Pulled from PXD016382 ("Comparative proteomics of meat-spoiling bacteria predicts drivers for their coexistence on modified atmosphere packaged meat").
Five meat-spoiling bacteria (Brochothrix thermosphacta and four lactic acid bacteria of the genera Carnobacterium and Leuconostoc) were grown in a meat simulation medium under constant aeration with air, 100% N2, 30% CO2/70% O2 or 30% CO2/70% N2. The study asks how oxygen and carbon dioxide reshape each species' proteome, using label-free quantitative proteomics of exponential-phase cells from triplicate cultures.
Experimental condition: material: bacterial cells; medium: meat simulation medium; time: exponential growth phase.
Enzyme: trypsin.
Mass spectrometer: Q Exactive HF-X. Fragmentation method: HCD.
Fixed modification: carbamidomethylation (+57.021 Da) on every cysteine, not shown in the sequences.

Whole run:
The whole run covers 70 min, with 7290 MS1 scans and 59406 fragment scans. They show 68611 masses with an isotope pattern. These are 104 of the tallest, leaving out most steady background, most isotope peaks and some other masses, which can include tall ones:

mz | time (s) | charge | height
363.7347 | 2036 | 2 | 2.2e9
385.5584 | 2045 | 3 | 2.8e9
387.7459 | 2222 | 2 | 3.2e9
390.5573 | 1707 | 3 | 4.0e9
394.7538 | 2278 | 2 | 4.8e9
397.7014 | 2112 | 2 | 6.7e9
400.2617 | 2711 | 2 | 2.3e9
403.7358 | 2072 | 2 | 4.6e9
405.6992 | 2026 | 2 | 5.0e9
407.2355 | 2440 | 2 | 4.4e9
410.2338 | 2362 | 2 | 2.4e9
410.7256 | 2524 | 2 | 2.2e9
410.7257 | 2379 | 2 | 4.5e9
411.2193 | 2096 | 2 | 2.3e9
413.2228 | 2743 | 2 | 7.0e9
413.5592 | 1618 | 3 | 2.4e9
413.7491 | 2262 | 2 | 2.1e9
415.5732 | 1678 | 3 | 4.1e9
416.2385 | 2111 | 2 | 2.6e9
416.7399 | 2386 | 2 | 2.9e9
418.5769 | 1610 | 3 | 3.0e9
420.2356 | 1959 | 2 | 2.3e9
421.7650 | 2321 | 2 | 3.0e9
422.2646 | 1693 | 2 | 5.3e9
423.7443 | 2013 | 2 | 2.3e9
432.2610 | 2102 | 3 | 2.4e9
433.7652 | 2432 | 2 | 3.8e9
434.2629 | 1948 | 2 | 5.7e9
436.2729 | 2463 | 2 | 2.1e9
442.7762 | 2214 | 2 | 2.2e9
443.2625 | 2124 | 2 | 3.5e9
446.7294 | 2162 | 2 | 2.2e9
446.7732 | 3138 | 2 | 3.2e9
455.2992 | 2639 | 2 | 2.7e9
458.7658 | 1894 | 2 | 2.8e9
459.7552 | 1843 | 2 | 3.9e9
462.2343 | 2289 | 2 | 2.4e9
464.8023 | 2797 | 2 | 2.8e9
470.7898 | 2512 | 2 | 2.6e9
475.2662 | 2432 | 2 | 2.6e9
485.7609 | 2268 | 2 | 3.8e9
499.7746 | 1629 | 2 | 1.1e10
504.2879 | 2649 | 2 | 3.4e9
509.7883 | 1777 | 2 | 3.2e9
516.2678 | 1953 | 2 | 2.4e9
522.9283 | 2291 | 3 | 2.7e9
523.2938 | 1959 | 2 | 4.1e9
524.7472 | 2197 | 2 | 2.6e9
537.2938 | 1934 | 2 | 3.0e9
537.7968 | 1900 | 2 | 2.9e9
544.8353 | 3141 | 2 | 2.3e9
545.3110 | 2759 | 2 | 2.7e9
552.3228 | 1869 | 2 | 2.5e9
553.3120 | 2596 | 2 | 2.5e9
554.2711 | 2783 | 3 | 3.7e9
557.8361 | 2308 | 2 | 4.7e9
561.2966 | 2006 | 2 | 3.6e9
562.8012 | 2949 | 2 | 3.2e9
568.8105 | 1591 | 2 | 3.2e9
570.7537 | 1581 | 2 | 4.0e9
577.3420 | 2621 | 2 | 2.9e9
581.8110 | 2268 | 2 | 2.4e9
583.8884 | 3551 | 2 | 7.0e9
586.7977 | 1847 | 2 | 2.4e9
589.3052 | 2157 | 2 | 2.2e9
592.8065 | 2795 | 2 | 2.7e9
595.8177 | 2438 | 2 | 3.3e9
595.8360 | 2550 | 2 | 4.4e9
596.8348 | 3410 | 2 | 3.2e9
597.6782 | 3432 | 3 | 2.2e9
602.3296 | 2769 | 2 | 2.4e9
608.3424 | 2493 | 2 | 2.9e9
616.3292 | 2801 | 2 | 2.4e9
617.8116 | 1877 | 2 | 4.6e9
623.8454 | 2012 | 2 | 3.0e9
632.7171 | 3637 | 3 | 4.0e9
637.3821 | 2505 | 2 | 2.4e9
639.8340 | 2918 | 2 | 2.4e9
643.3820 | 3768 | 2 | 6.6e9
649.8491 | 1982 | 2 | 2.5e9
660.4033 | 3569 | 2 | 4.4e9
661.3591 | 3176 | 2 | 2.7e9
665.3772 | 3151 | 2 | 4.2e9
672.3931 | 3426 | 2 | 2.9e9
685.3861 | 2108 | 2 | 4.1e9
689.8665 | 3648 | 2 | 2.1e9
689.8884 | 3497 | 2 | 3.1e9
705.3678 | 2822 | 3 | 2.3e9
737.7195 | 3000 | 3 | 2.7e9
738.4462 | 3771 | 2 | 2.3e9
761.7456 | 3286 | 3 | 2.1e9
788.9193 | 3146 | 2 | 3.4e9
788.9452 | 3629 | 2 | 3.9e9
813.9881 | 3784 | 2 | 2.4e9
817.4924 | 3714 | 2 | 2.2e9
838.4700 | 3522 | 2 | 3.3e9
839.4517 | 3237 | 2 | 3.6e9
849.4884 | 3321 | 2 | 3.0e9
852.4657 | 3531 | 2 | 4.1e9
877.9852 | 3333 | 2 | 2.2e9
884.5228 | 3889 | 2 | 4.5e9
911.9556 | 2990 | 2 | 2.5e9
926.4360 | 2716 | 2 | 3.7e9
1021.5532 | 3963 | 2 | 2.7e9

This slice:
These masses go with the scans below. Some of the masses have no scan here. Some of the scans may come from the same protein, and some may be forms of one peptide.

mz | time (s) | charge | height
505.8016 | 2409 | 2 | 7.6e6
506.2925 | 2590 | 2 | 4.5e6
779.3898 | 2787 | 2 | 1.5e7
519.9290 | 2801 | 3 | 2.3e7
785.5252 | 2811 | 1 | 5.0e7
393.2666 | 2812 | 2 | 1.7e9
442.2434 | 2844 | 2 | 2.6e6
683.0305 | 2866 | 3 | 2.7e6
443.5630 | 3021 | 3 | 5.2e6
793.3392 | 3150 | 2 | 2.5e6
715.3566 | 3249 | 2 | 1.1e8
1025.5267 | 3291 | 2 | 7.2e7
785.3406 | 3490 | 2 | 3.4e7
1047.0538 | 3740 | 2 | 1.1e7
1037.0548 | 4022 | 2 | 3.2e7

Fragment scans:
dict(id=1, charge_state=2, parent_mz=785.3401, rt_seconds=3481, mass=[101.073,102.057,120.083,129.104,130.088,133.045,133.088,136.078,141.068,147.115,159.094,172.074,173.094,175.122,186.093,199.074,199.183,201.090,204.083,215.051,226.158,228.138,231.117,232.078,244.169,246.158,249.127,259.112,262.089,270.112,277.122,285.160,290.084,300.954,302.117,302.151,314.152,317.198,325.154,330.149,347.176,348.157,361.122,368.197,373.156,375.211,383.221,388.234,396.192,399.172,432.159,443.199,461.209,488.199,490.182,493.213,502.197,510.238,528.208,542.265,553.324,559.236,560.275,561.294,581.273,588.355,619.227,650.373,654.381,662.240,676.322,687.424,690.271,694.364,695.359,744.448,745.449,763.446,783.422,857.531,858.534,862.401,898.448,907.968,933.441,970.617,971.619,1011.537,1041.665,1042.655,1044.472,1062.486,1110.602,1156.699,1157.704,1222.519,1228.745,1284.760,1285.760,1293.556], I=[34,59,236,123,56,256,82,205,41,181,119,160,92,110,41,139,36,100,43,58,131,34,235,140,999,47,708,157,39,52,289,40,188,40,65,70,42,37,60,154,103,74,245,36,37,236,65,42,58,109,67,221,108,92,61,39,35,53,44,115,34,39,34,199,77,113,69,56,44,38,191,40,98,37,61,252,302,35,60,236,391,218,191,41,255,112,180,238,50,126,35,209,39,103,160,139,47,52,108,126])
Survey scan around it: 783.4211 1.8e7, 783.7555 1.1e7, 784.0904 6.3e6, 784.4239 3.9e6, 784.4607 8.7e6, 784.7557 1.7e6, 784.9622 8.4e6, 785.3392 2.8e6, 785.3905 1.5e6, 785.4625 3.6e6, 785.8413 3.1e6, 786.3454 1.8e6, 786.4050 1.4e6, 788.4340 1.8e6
Hits: {"EFACEAWDWMPK": "99%"}
Protein: Class I SAM-dependent RNA methyltransferase (CNY62_10755, A0A1D2KLR2)
Peaks accounted for: 102.057 [a1] | 120.083 [imm(F)] | 129.104 [y1-H2O] | 130.088 [y1-NH3] | 133.045 [imm(C(cam))] | 147.115 [y1] | 159.094 [imm(W)] | 226.158 [y2-H2O] | 244.169 [y2] | 249.127 [a2] | 259.112 [b2-H2O] | 277.122 [b2] | 330.149 [b3-H2O] | 348.157 [b3] | 361.122 [internal ACE] | 373.156 [internal AWD] | 375.211 [y3] | 432.159 [internal ACEA] | 488.199 [internal WDW] | 490.182 [b4-H2O] | 502.197 [internal EAWD] | 559.236 [internal AWDW] | 561.294 [y4] | 619.227 [b5-H2O] | 676.322 [y5] | 690.271 [b6-H2O] | 862.401 [y6] | 933.441 [y7] | 1044.472 [y8-H2O] | 1062.486 [y8] | 1222.519 [y9] | 1293.556 [y10]
Likely co-fragmented peptide: GNLGANAILGVSIAAAR (2+, m/z 784.46): 172.074 [b2] | 175.122 [y1] | 246.158 [y2] | 285.160 [b3] | 317.198 [y3] | 388.234 [y4] | 588.355 [y6] | 687.424 [y7] | 744.448 [y8] | 857.531 [y9] | 970.617 [y10]

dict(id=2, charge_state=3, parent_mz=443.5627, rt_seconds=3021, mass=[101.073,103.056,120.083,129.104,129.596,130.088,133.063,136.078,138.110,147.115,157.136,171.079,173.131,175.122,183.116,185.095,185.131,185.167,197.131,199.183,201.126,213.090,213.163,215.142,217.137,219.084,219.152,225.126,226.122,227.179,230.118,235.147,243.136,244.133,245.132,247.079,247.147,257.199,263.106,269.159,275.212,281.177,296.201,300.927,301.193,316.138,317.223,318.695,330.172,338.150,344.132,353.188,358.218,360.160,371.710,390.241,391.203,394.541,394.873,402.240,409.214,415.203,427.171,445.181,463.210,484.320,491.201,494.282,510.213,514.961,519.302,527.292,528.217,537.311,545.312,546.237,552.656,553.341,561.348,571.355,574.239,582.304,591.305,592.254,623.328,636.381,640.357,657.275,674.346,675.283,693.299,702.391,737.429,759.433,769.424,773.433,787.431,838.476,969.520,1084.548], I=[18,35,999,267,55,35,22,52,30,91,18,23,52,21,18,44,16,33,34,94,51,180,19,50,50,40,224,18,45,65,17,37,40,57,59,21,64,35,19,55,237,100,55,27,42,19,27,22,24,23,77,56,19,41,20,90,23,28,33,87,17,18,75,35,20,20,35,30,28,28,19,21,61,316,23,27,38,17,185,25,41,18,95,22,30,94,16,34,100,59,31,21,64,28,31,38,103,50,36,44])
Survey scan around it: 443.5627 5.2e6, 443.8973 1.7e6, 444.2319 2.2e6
Hits: {"FPDMTTVFDKK": "99%"}
Protein: Purine nucleoside phosphorylase (CNY62_09720, A0A1D2LDV5)
Peaks accounted for: 120.083 [imm(F)] | 129.104 [y1-H2O] | 129.596 [y2-NH3++] | 130.088 [y1-NH3] | 138.110 [y2++] | 147.115 [y1] | 173.131 [internal TV-CO] | 183.116 [internal TV-H2O] | 185.095 [internal PD-CO] | 201.126 [internal TV] | 213.090 [internal PD] | 217.137 [a2] | 219.084 [internal DM-CO] | 219.152 [internal VF-CO] | 244.133 [internal DK] | 245.132 [b2] | 247.079 [internal DM] | 247.147 [internal VF] | 257.199 [y2-H2O] | 263.106 [internal FD] | 269.159 [y4++] | 275.212 [y2] | 318.695 [y5++] | 344.132 [internal PDM] | 360.160 [b3] | 390.241 [y3] | 391.203 [internal FDK] | 394.541 [y10+++] | 394.873 [y10+++ M+1] | 445.181 [internal PDMT] | 463.210 [a4] | 491.201 [b4] | 519.302 [y4-H2O] | 537.311 [y4] | 574.239 [b5-H2O] | 582.304 [y10-H2O++] | 591.305 [y10++] | 592.254 [b5] | 636.381 [y5] | 693.299 [b6] | 737.429 [y6] | 838.476 [y7] | 969.520 [y8] | 1084.548 [y9]

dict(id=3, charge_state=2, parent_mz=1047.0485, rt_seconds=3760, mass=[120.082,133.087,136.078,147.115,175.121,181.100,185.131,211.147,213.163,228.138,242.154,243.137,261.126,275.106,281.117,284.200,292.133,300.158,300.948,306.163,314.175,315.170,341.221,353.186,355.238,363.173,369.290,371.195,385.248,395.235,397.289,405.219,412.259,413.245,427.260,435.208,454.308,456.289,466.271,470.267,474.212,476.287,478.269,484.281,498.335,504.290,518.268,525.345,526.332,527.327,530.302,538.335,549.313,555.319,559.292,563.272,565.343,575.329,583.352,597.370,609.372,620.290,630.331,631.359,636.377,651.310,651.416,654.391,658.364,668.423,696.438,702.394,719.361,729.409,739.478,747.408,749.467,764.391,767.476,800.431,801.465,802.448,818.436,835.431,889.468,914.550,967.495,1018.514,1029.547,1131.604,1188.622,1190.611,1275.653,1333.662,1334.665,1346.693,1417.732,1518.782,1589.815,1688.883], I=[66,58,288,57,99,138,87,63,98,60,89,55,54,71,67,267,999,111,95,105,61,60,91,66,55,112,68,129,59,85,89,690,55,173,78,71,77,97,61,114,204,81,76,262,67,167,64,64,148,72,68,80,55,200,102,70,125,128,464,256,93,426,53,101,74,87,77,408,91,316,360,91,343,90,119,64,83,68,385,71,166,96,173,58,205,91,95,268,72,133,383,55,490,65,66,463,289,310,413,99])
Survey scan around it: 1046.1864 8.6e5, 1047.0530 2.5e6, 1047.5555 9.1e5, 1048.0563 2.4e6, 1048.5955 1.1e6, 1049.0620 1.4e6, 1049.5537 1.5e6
Hits: {"YQLVATAASGLEAVVGQEMR": "90%"}
Protein: Class I SAM-dependent RNA methyltransferase (CNY62_10755, A0A1D2KLR2)
Peaks accounted for: 136.078 [imm(Y)] | 175.121 [y1] | 213.163 [internal LV] | 242.154 [internal QL] | 243.137 [internal LE] | 275.106 [b2-NH3] | 284.200 [internal LVA] | 292.133 [b2] | 300.158 [internal GLE] | 306.163 [y2] | 314.175 [internal LEA] | 315.170 [internal ATAA] | 341.221 [internal QLV] | 371.195 [internal GLEA] | 385.248 [internal LVAT] | 405.219 [b3] | 412.259 [internal QLVA] | 413.245 [internal LEAV] | 435.208 [y3] | 504.290 [b4] | 563.272 [y4] | 575.329 [b5] | 620.290 [y5] | 658.364 [b6-H2O] | 719.361 [y6] | 729.409 [b7-H2O] | 747.408 [b7] | 818.436 [y7] | 889.468 [y8] | 1018.514 [y9] | 1131.604 [y10] | 1188.622 [y11] | 1346.693 [y13] | 1417.732 [y14] | 1518.782 [y15] | 1589.815 [y16] | 1688.883 [y17]

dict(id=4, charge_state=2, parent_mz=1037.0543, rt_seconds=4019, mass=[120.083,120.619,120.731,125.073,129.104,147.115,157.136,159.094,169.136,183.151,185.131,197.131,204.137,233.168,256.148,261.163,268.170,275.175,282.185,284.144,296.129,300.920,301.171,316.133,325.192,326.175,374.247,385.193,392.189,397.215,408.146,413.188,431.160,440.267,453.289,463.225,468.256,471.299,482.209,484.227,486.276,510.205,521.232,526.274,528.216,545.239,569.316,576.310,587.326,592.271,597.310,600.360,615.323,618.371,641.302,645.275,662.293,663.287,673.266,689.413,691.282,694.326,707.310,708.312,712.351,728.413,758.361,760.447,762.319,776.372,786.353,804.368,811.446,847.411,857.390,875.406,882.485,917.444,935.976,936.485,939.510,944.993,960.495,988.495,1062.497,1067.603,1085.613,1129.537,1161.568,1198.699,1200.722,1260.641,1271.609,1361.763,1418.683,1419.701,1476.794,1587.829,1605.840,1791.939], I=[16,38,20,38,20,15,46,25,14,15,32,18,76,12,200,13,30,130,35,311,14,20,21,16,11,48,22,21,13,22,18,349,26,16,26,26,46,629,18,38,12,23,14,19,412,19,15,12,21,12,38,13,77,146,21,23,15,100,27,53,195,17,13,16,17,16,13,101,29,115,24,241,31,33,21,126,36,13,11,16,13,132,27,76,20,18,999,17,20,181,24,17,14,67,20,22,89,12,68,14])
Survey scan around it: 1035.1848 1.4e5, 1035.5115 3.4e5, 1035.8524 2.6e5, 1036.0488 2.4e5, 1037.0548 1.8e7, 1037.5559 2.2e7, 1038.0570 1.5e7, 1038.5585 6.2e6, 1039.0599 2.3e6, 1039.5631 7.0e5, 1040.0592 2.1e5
Hits: {"ALPWEDYLPLDAAFPVAGK": "99%"}
Protein: Class I SAM-dependent RNA methyltransferase (CNY62_10755, A0A1D2KLR2)
Peaks accounted for: 120.083 [imm(F)] | 129.104 [y1-H2O] | 147.115 [y1] | 157.136 [a2] | 159.094 [imm(W)] | 169.136 [internal PV-CO] | 185.131 [b2] | 197.131 [internal PV] | 204.137 [y2] | 256.148 [internal PW-CO] | 268.170 [internal PVA] | 275.175 [y3] | 282.185 [b3] | 284.144 [internal PW] | 316.133 [internal WE] | 325.192 [internal PVAG] | 326.175 [internal PLD] | 374.247 [y4] | 392.189 [internal DYL] | 397.215 [internal PLDA] | 408.146 [internal EDY] | 413.188 [internal PWE] | 431.160 [internal WED] | 471.299 [y5] | 521.232 [internal EDYL] | 526.274 [internal LPWE] | 528.216 [internal PWED] | 569.316 [a5] | 597.310 [b5] | 618.371 [y6] | 689.413 [y7] | 691.282 [internal PWEDY] | 694.326 [b6-H2O] | 760.447 [y8] | 804.368 [internal PWEDYL] | 847.411 [a7] | 857.390 [b7-H2O] | 875.406 [b7] | 936.485 [y17-NH3++] | 944.993 [y17++] | 960.495 [a8] | 988.495 [b8] | 1067.603 [y11-H2O] | 1085.613 [y11] | 1198.699 [y12] | 1361.763 [y13] | 1476.794 [y14] | 1587.829 [y15-H2O] | 1605.840 [y15]
Likely co-fragmented peptide: FLEPIDVVVADGFGEDVPR (2+, m/z 1037.54): 261.163 [b2] | 486.276 [y4] | 615.323 [y5] | 1062.497 [y10] | 1161.568 [y11] | 1260.641 [y12]

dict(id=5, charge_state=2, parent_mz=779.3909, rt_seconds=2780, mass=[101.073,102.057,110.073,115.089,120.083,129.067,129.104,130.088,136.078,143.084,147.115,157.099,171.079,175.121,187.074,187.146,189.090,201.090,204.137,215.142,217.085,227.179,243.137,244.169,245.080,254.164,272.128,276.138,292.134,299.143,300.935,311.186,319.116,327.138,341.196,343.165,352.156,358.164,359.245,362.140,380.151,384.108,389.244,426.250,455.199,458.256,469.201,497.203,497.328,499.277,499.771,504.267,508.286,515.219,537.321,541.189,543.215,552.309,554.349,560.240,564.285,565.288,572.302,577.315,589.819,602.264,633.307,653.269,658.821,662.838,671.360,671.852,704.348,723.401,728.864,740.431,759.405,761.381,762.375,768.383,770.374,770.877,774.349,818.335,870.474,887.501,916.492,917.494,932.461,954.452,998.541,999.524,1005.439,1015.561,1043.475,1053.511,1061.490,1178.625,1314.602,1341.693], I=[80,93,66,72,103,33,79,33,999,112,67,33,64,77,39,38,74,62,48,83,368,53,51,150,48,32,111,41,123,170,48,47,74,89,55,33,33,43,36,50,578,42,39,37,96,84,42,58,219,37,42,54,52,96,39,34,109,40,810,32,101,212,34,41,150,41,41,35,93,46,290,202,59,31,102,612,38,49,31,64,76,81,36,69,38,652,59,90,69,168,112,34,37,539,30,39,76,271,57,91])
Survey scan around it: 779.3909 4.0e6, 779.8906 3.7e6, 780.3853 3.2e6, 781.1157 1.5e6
Hits: {"TDYYQFWGPRPK": "99%"}
Protein: Class I SAM-dependent RNA methyltransferase (CNY62_10755, A0A1D2KLR2)
Peaks accounted for: 101.073 [imm(Q)] | 120.083 [imm(F)] | 129.104 [y1-H2O] | 130.088 [y1-NH3] | 136.078 [imm(Y)] | 147.115 [y1] | 189.090 [a2] | 217.085 [b2] | 244.169 [y2] | 254.164 [internal PR] | 276.138 [internal QF] | 292.134 [internal YQ] | 299.143 [internal YY-CO] | 311.186 [internal GPR] | 327.138 [internal YY] | 352.156 [a3] | 362.140 [b3-H2O] | 380.151 [b3] | 455.199 [internal YYQ] | 497.328 [y4] | 499.771 [y8-NH3++] | 508.286 [y8++] | 515.219 [a4] | 537.321 [y5-NH3] | 543.215 [b4] | 554.349 [y5] | 589.819 [y9++] | 653.269 [b5-H2O] | 662.838 [y10-NH3++] | 723.401 [y6-NH3] | 728.864 [y11++] | 740.431 [y6] | 770.877 [parent-NH3++] | 870.474 [y7-NH3] | 887.501 [y7] | 998.541 [y8-NH3] | 1015.561 [y8] | 1178.625 [y9] | 1314.602 [b10] | 1341.693 [y10]

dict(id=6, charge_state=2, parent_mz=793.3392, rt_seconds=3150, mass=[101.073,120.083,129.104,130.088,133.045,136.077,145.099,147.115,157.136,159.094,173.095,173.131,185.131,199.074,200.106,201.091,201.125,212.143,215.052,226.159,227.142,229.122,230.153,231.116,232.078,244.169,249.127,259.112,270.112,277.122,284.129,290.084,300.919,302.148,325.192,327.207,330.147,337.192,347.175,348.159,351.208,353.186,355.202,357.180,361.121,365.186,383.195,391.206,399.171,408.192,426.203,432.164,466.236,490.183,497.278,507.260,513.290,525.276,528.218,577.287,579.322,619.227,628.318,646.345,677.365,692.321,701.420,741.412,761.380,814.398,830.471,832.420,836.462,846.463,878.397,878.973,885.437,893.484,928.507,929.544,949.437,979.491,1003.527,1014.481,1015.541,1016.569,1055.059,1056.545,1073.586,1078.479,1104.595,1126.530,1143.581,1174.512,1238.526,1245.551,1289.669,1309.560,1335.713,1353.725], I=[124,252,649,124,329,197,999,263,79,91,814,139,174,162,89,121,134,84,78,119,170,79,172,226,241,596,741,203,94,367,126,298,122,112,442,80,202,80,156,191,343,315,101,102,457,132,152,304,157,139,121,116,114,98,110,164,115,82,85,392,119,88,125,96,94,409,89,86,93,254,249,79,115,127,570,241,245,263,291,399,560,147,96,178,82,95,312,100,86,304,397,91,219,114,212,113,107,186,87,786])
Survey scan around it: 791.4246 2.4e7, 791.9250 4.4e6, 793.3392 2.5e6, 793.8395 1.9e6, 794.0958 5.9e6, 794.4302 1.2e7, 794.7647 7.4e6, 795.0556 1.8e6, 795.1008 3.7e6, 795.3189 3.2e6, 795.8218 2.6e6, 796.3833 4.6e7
Compared with scan 1, the neutral mass is about 16.00 Da heavier. The peaks in common include that scan's b2, b3, y1 and y2. Shifted by that mass: scan 1's y3 to 391.206, y4 to 577.287, y5 to 692.321, y6 to 878.397, y7 to 949.437.
Hits: {"EFACEAWDWM(+15.99)PK": "99%"}
Protein: Class I SAM-dependent RNA methyltransferase (CNY62_10755, A0A1D2KLR2)
Peaks accounted for: 120.083 [imm(F)] | 129.104 [y1-H2O] | 130.088 [y1-NH3] | 133.045 [imm(C(cam))] | 147.115 [y1] | 159.094 [imm(W)] | 226.159 [y2-H2O] | 227.142 [y2-NH3] | 244.169 [y2] | 249.127 [a2] | 259.112 [b2-H2O] | 277.122 [b2] | 327.207 [y3-CH4SO] | 330.147 [b3-H2O] | 348.159 [b3] | 361.121 [internal ACE] | 391.206 [y3] | 432.164 [internal ACEA] | 490.183 [b4-H2O] | 513.290 [y4-CH4SO] | 577.287 [y4] | 619.227 [b5-H2O] | 628.318 [y5-CH4SO] | 692.321 [y5] | 814.398 [y6-CH4SO] | 878.397 [y6] | 885.437 [y7-CH4SO] | 949.437 [y7] | 1014.481 [y8-CH4SO] | 1078.479 [y8] | 1174.512 [y9-CH4SO] | 1245.551 [y10-CH4SO] | 1309.560 [y10]

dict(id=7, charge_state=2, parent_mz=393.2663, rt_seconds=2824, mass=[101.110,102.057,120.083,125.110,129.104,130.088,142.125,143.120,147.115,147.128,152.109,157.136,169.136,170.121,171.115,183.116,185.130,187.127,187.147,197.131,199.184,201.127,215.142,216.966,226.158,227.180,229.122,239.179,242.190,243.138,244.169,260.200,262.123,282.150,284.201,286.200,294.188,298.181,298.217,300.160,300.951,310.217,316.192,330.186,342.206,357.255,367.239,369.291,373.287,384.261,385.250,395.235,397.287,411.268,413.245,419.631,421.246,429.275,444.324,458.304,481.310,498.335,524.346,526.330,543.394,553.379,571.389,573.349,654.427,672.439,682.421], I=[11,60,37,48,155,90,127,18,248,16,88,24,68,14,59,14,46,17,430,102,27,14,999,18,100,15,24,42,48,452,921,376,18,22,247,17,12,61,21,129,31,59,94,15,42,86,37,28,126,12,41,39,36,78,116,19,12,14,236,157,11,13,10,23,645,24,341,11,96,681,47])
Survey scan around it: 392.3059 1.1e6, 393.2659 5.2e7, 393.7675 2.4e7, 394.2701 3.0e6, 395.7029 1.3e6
Hits: {"LEVAILK": "95%"}
Protein: Class I SAM-dependent RNA methyltransferase (CNY62_10755, A0A1D2KLR2)
Peaks accounted for: 101.110 [imm(K)] | 102.057 [imm(E)] | 129.104 [y1-H2O] | 130.088 [y1-NH3] | 143.120 [internal VA-CO] | 147.115 [y1] | 157.136 [internal AI-CO] | 171.115 [internal VA] | 185.130 [internal AI] | 199.184 [internal IL-CO] | 201.127 [internal EV-CO] | 215.142 [a2] | 227.180 [internal IL] | 229.122 [internal EV] | 242.190 [y2-H2O] | 243.138 [b2] | 260.200 [y2] | 282.150 [internal EVA-H2O] | 284.201 [internal VAI] | 298.217 [internal AIL] | 300.160 [internal EVA] | 342.206 [b3] | 373.287 [y3] | 384.261 [parent-H2O++] | 385.250 [a4] | 395.235 [b4-H2O] | 397.287 [internal VAIL] | 413.245 [b4] | 444.324 [y4] | 498.335 [a5] | 526.330 [b5] | 543.394 [y5] | 654.427 [y6-H2O] | 672.439 [y6]
Likely co-fragmented peptide: LTITIPK (2+, m/z 393.27): 244.169 [y2] | 357.255 [y3] | 429.275 [b4] | 458.304 [y4] | 571.389 [y5]

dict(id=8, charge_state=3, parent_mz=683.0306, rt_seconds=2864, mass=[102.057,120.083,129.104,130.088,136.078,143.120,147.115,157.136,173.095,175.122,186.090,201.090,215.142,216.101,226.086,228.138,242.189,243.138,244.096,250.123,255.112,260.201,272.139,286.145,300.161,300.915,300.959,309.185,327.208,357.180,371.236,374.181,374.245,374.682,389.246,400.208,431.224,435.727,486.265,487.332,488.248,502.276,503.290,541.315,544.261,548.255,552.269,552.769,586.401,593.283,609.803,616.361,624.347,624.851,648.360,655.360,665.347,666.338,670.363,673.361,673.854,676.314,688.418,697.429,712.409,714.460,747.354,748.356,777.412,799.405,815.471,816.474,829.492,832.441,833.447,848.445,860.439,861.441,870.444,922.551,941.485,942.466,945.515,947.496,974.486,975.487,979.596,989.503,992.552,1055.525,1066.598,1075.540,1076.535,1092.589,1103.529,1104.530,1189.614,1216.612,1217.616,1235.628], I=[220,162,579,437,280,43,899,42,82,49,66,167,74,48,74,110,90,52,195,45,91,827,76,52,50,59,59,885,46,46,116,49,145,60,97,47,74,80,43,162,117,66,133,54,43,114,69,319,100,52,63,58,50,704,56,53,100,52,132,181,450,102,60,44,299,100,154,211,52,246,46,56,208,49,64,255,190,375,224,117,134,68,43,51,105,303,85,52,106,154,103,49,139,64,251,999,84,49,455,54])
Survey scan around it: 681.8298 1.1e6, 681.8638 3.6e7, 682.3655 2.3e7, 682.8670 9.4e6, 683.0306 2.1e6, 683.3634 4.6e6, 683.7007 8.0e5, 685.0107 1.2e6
Hits: {"ARLEAEEAANYDQVLNIK": "99%"}
Protein: Class I SAM-dependent RNA methyltransferase (CNY62_10755, A0A1D2KLR2)
Peaks accounted for: 102.057 [imm(E)] | 129.104 [y1-H2O] | 130.088 [y1-NH3] | 136.078 [imm(Y)] | 147.115 [y1] | 242.189 [y2-H2O] | 260.201 [y2] | 327.208 [internal VLN] | 374.245 [y3] | 400.208 [b7++] | 435.727 [b8++] | 487.332 [y4] | 541.315 [b5] | 586.401 [y5] | 609.803 [b11++] | 624.851 [y11++] | 670.363 [b6] | 697.429 [y6-NH3] | 714.460 [y6] | 799.405 [b7] | 829.492 [y7] | 870.444 [b8] | 941.485 [b9] | 942.466 [b17-NH3++] | 992.552 [y8] | 1055.525 [b10]
Likely co-fragmented peptide: DRFEQALNELK (2+, m/z 681.86): 272.139 [b2] | 389.246 [y3] | 503.290 [y4] | 548.255 [b4] | 676.314 [b5] | 747.354 [b6] | 815.471 [y7] | 860.439 [b7] | 974.486 [b8] | 1103.529 [b9] | 1216.612 [b10]

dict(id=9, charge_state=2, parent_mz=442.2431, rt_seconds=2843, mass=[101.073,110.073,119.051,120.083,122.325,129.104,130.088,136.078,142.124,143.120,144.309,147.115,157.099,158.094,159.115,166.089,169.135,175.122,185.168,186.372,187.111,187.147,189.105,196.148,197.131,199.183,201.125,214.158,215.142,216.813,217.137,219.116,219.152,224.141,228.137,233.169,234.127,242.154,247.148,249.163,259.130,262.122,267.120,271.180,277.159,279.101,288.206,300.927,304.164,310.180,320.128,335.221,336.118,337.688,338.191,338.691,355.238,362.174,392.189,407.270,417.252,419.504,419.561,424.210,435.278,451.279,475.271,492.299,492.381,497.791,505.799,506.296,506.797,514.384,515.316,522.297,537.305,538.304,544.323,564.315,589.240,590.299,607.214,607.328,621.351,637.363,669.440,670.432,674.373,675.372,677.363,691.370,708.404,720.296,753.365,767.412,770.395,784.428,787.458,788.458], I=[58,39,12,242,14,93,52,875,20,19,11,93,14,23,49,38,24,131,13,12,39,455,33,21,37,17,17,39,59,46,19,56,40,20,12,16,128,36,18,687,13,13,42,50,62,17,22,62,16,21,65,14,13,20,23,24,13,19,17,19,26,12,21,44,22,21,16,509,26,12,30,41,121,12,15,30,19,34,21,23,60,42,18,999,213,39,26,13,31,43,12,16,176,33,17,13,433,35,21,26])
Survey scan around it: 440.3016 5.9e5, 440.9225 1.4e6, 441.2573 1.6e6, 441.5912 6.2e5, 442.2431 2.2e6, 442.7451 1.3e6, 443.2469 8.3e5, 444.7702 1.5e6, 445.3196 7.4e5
Hits: {"LYN(+0.98)GFLR": "99%"}
Protein: Class I SAM-dependent RNA methyltransferase (CNY62_10755, A0A1D2KLR2)
Peaks accounted for: 120.083 [imm(F)] | 136.078 [imm(Y)] | 158.094 [y1-NH3] | 175.122 [y1] | 249.163 [a2] | 271.180 [y2-NH3] | 277.159 [b2] | 279.101 [internal YN(+0.98)] | 288.206 [y2] | 320.128 [internal N(+0.98)GF] | 392.189 [b3] | 435.278 [y3] | 475.271 [y4-NH3] | 492.299 [y4] | 590.299 [y5-NH3] | 607.328 [y5] | 753.365 [y6-NH3] | 770.395 [y6]

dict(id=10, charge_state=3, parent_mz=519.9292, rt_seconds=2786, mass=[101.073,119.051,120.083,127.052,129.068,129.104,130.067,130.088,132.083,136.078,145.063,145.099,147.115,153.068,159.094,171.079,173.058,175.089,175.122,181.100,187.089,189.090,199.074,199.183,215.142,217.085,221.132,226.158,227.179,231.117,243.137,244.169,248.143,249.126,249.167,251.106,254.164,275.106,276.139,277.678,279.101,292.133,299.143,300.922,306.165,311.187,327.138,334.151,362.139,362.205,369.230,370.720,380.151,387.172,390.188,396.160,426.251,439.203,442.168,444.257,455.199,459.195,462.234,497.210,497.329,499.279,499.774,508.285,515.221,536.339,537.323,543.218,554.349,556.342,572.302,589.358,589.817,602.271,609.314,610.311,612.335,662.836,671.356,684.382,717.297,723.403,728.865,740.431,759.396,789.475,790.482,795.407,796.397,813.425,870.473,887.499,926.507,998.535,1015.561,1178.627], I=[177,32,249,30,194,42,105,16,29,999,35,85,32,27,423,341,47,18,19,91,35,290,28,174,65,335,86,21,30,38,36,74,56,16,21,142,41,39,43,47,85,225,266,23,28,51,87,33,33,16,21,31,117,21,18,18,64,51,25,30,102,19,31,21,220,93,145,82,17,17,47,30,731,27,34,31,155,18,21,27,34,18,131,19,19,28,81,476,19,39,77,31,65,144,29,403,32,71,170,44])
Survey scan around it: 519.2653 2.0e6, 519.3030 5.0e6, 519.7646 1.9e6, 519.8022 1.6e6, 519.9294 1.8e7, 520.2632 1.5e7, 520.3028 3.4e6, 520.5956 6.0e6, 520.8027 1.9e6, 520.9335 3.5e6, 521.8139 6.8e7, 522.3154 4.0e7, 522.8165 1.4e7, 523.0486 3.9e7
The same neutral mass as scan 5, at another charge and at about the same time. The peaks in common include that scan's y5, y6, y7, y8, y8++, y9, y9++ and y11++.
Hits: {"TDYYQFWGPRPK": "99%"}
Protein: Class I SAM-dependent RNA methyltransferase (CNY62_10755, A0A1D2KLR2)
Peaks accounted for: 101.073 [imm(Q)] | 120.083 [imm(F)] | 129.104 [y1-H2O] | 130.088 [y1-NH3] | 136.078 [imm(Y)] | 147.115 [y1] | 159.094 [imm(W)] | 189.090 [a2] | 199.074 [b2-H2O] | 217.085 [b2] | 226.158 [y2-H2O] | 244.169 [y2] | 248.143 [internal QF-CO] | 249.167 [y4++] | 251.106 [internal DY-CO] | 254.164 [internal PR] | 276.139 [internal QF] | 277.678 [y5++] | 279.101 [internal DY] | 292.133 [internal YQ] | 299.143 [internal YY-CO] | 311.187 [internal GPR] | 327.138 [internal YY] | 362.139 [b3-H2O] | 362.205 [y6-NH3++] | 370.720 [y6++] | 380.151 [b3] | 439.203 [internal YQF] | 442.168 [internal DYY] | 444.257 [y7++] | 455.199 [internal YYQ] | 497.329 [y4] | 499.774 [y8-NH3++] | 508.285 [y8++] | 515.221 [a4] | 537.323 [y5-NH3] | 543.218 [b4] | 554.349 [y5] | 589.817 [y9++] | 602.271 [internal YYQF] | 662.836 [y10-NH3++] | 671.356 [y10++] | 723.403 [y6-NH3] | 728.865 [y11++] | 740.431 [y6] | 870.473 [y7-NH3] | 887.499 [y7] | 998.535 [y8-NH3] | 1015.561 [y8] | 1178.627 [y9]

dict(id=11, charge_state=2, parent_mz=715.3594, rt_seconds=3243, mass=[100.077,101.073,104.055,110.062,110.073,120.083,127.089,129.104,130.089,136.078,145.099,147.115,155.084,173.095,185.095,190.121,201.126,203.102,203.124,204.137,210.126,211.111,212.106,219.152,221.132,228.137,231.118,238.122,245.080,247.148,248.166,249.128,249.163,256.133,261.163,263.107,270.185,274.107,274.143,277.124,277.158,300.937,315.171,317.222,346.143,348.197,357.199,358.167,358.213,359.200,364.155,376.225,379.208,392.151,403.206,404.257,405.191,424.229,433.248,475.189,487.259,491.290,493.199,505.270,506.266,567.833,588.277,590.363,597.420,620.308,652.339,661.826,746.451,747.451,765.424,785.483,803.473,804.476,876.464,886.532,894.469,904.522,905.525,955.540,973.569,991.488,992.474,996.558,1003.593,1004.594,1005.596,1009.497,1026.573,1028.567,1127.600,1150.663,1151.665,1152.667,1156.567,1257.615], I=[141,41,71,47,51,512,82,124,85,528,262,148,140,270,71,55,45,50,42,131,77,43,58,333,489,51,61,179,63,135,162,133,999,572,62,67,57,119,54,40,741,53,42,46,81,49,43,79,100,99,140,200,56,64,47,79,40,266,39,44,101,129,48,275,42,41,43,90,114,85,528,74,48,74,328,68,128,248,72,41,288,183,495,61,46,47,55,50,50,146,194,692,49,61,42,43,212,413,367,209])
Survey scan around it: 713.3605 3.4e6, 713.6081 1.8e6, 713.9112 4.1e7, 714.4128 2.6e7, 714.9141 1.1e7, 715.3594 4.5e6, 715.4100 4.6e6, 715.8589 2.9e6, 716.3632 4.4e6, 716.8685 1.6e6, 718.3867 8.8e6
Hits: {"ATTFDELFEQTK": "99%"}
Protein: Class I SAM-dependent RNA methyltransferase (CNY62_10755, A0A1D2KLR2)
Peaks accounted for: 101.073 [imm(Q)] | 120.083 [imm(F)] | 129.104 [y1-H2O] | 130.089 [y1-NH3] | 145.099 [a2] | 147.115 [y1] | 155.084 [b2-H2O] | 173.095 [b2] | 248.166 [y2] | 256.133 [b3-H2O] | 274.143 [b3] | 346.143 [internal TFD-H2O] | 358.167 [internal DEL] | 358.213 [y3-H2O] | 359.200 [y3-NH3] | 364.155 [internal TFD] | 376.225 [y3] | 392.151 [internal FDE] | 403.206 [b4-H2O] | 487.259 [y4-H2O] | 493.199 [internal TFDE] | 505.270 [y4] | 620.308 [y10-H2O++] | 652.339 [y5] | 765.424 [y6] | 876.464 [y7-H2O] | 894.469 [y7] | 991.488 [y8-H2O] | 992.474 [y8-NH3] | 1009.497 [y8] | 1156.567 [y9] | 1257.615 [y10]
Likely co-fragmented peptide: YIFVTGGVVSSLGK (2+, m/z 713.91): 204.137 [y2] | 277.158 [b2] | 317.222 [y3] | 404.257 [y4] | 424.229 [b3] | 491.290 [y5] | 590.363 [y6] | 746.451 [y8] | 803.473 [y9] | 904.522 [y10] | 1003.593 [y11] | 1150.663 [y12]

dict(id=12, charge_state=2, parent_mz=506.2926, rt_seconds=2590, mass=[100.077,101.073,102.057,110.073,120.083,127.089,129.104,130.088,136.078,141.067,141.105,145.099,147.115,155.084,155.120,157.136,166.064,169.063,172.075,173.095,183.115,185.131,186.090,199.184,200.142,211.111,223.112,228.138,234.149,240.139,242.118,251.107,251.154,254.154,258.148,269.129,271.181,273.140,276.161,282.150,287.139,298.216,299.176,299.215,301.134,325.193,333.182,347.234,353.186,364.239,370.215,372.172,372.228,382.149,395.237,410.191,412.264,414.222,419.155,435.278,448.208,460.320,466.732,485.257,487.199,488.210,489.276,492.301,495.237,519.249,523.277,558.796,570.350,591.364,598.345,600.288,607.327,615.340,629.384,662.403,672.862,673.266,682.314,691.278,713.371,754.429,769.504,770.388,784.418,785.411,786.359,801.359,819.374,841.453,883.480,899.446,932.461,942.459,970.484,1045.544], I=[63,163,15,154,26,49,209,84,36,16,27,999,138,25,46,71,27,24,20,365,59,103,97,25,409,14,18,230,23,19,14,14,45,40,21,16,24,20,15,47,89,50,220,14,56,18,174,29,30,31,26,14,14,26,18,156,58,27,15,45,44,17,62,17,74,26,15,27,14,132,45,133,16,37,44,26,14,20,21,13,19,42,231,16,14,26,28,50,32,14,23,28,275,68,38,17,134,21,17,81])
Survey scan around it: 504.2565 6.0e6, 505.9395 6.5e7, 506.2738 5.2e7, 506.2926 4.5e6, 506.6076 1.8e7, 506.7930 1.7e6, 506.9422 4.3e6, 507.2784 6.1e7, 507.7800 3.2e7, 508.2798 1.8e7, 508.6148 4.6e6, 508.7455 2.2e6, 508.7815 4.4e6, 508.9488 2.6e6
Compared with scan 9, the neutral mass is about 128.10 Da heavier. Shared peaks include scan 9's y3, y4, y5 and y6.
Hits: {"KLYN(+0.98)GFLR": "80%", "none of these": "20%"}
Protein: Class I SAM-dependent RNA methyltransferase (CNY62_10755, A0A1D2KLR2), if the peptide is right
Peaks accounted for: 120.083 [imm(F)] | 136.078 [imm(Y)] | 271.181 [y2-NH3] | 435.278 [y3] | 492.301 [y4] | 607.327 [y5] | 770.388 [y6] | 883.480 [y7]

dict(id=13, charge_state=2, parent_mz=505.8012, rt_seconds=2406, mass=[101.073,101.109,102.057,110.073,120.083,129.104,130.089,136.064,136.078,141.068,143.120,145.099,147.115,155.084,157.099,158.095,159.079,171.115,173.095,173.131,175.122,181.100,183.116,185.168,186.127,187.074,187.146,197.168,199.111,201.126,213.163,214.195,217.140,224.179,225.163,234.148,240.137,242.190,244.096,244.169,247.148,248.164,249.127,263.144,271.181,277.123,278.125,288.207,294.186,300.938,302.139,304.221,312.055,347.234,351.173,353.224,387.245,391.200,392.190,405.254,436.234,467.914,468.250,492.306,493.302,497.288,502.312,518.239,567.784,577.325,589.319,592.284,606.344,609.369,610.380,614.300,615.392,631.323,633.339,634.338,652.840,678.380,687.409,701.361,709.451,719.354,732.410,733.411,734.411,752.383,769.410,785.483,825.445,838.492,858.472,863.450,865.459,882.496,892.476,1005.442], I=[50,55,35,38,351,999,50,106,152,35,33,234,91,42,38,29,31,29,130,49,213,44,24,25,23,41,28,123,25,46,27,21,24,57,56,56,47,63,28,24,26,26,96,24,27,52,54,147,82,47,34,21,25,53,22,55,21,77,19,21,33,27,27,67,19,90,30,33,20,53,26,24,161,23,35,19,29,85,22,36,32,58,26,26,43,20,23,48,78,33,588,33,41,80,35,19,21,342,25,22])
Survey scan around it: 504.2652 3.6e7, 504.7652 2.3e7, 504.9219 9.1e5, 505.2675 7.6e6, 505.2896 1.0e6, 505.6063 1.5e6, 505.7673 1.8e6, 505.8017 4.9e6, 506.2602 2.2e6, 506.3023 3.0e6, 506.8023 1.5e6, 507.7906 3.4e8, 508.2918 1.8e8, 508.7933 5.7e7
Hits: {"KLYNGFLR": "98%"}
Protein: Class I SAM-dependent RNA methyltransferase (CNY62_10755, A0A1D2KLR2)
Peaks accounted for: 101.109 [a1] | 120.083 [imm(F)] | 136.078 [imm(Y)] | 158.095 [y1-NH3] | 175.122 [y1] | 214.195 [a2] | 224.179 [b2-H2O] | 225.163 [b2-NH3] | 242.190 [b2] | 271.181 [y2-NH3] | 288.207 [y2] | 387.245 [b3-H2O] | 405.254 [b3] | 497.288 [parent-NH3++] | 589.319 [y5-NH3] | 606.344 [y5] | 752.383 [y6-NH3] | 769.410 [y6] | 882.496 [y7]

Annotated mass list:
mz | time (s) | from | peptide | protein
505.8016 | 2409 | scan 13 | KLYNGFLR | Class I SAM-dependent RNA methyltransferase (A0A1D2KLR2)
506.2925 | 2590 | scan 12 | KLYN(+0.98)GFLR (uncertain) | Class I SAM-dependent RNA methyltransferase (A0A1D2KLR2), if the peptide is right
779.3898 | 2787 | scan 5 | TDYYQFWGPRPK | Class I SAM-dependent RNA methyltransferase (A0A1D2KLR2)
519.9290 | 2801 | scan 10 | TDYYQFWGPRPK | Class I SAM-dependent RNA methyltransferase (A0A1D2KLR2)
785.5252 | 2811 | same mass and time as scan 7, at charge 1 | LEVAILK | Class I SAM-dependent RNA methyltransferase (A0A1D2KLR2)
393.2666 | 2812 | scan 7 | LEVAILK | Class I SAM-dependent RNA methyltransferase (A0A1D2KLR2)
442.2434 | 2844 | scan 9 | LYN(+0.98)GFLR | Class I SAM-dependent RNA methyltransferase (A0A1D2KLR2)
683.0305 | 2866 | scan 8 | ARLEAEEAANYDQVLNIK | Class I SAM-dependent RNA methyltransferase (A0A1D2KLR2)
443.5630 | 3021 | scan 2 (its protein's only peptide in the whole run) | FPDMTTVFDKK | Purine nucleoside phosphorylase (A0A1D2LDV5) (rests on one peptide)
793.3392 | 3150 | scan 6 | EFACEAWDWM(+15.99)PK | Class I SAM-dependent RNA methyltransferase (A0A1D2KLR2)
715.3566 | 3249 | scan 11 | ATTFDELFEQTK | Class I SAM-dependent RNA methyltransferase (A0A1D2KLR2)
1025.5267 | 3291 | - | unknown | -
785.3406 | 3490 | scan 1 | EFACEAWDWMPK | Class I SAM-dependent RNA methyltransferase (A0A1D2KLR2)
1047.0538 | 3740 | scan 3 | YQLVATAASGLEAVVGQEMR | Class I SAM-dependent RNA methyltransferase (A0A1D2KLR2)
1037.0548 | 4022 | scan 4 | ALPWEDYLPLDAAFPVAGK | Class I SAM-dependent RNA methyltransferase (A0A1D2KLR2)

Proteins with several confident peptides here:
- Scans 1, 3, 4, 5, 6, 7, 8, 9, 10, 11 and 13: 9 peptides of Class I SAM-dependent RNA methyltransferase (CNY62_10755, A0A1D2KLR2). These scans cover residues 5-24, 68-98, 141-147, 223-234, 240-257 and 359-378 of its 384 residues. Scan 12 may belong here too.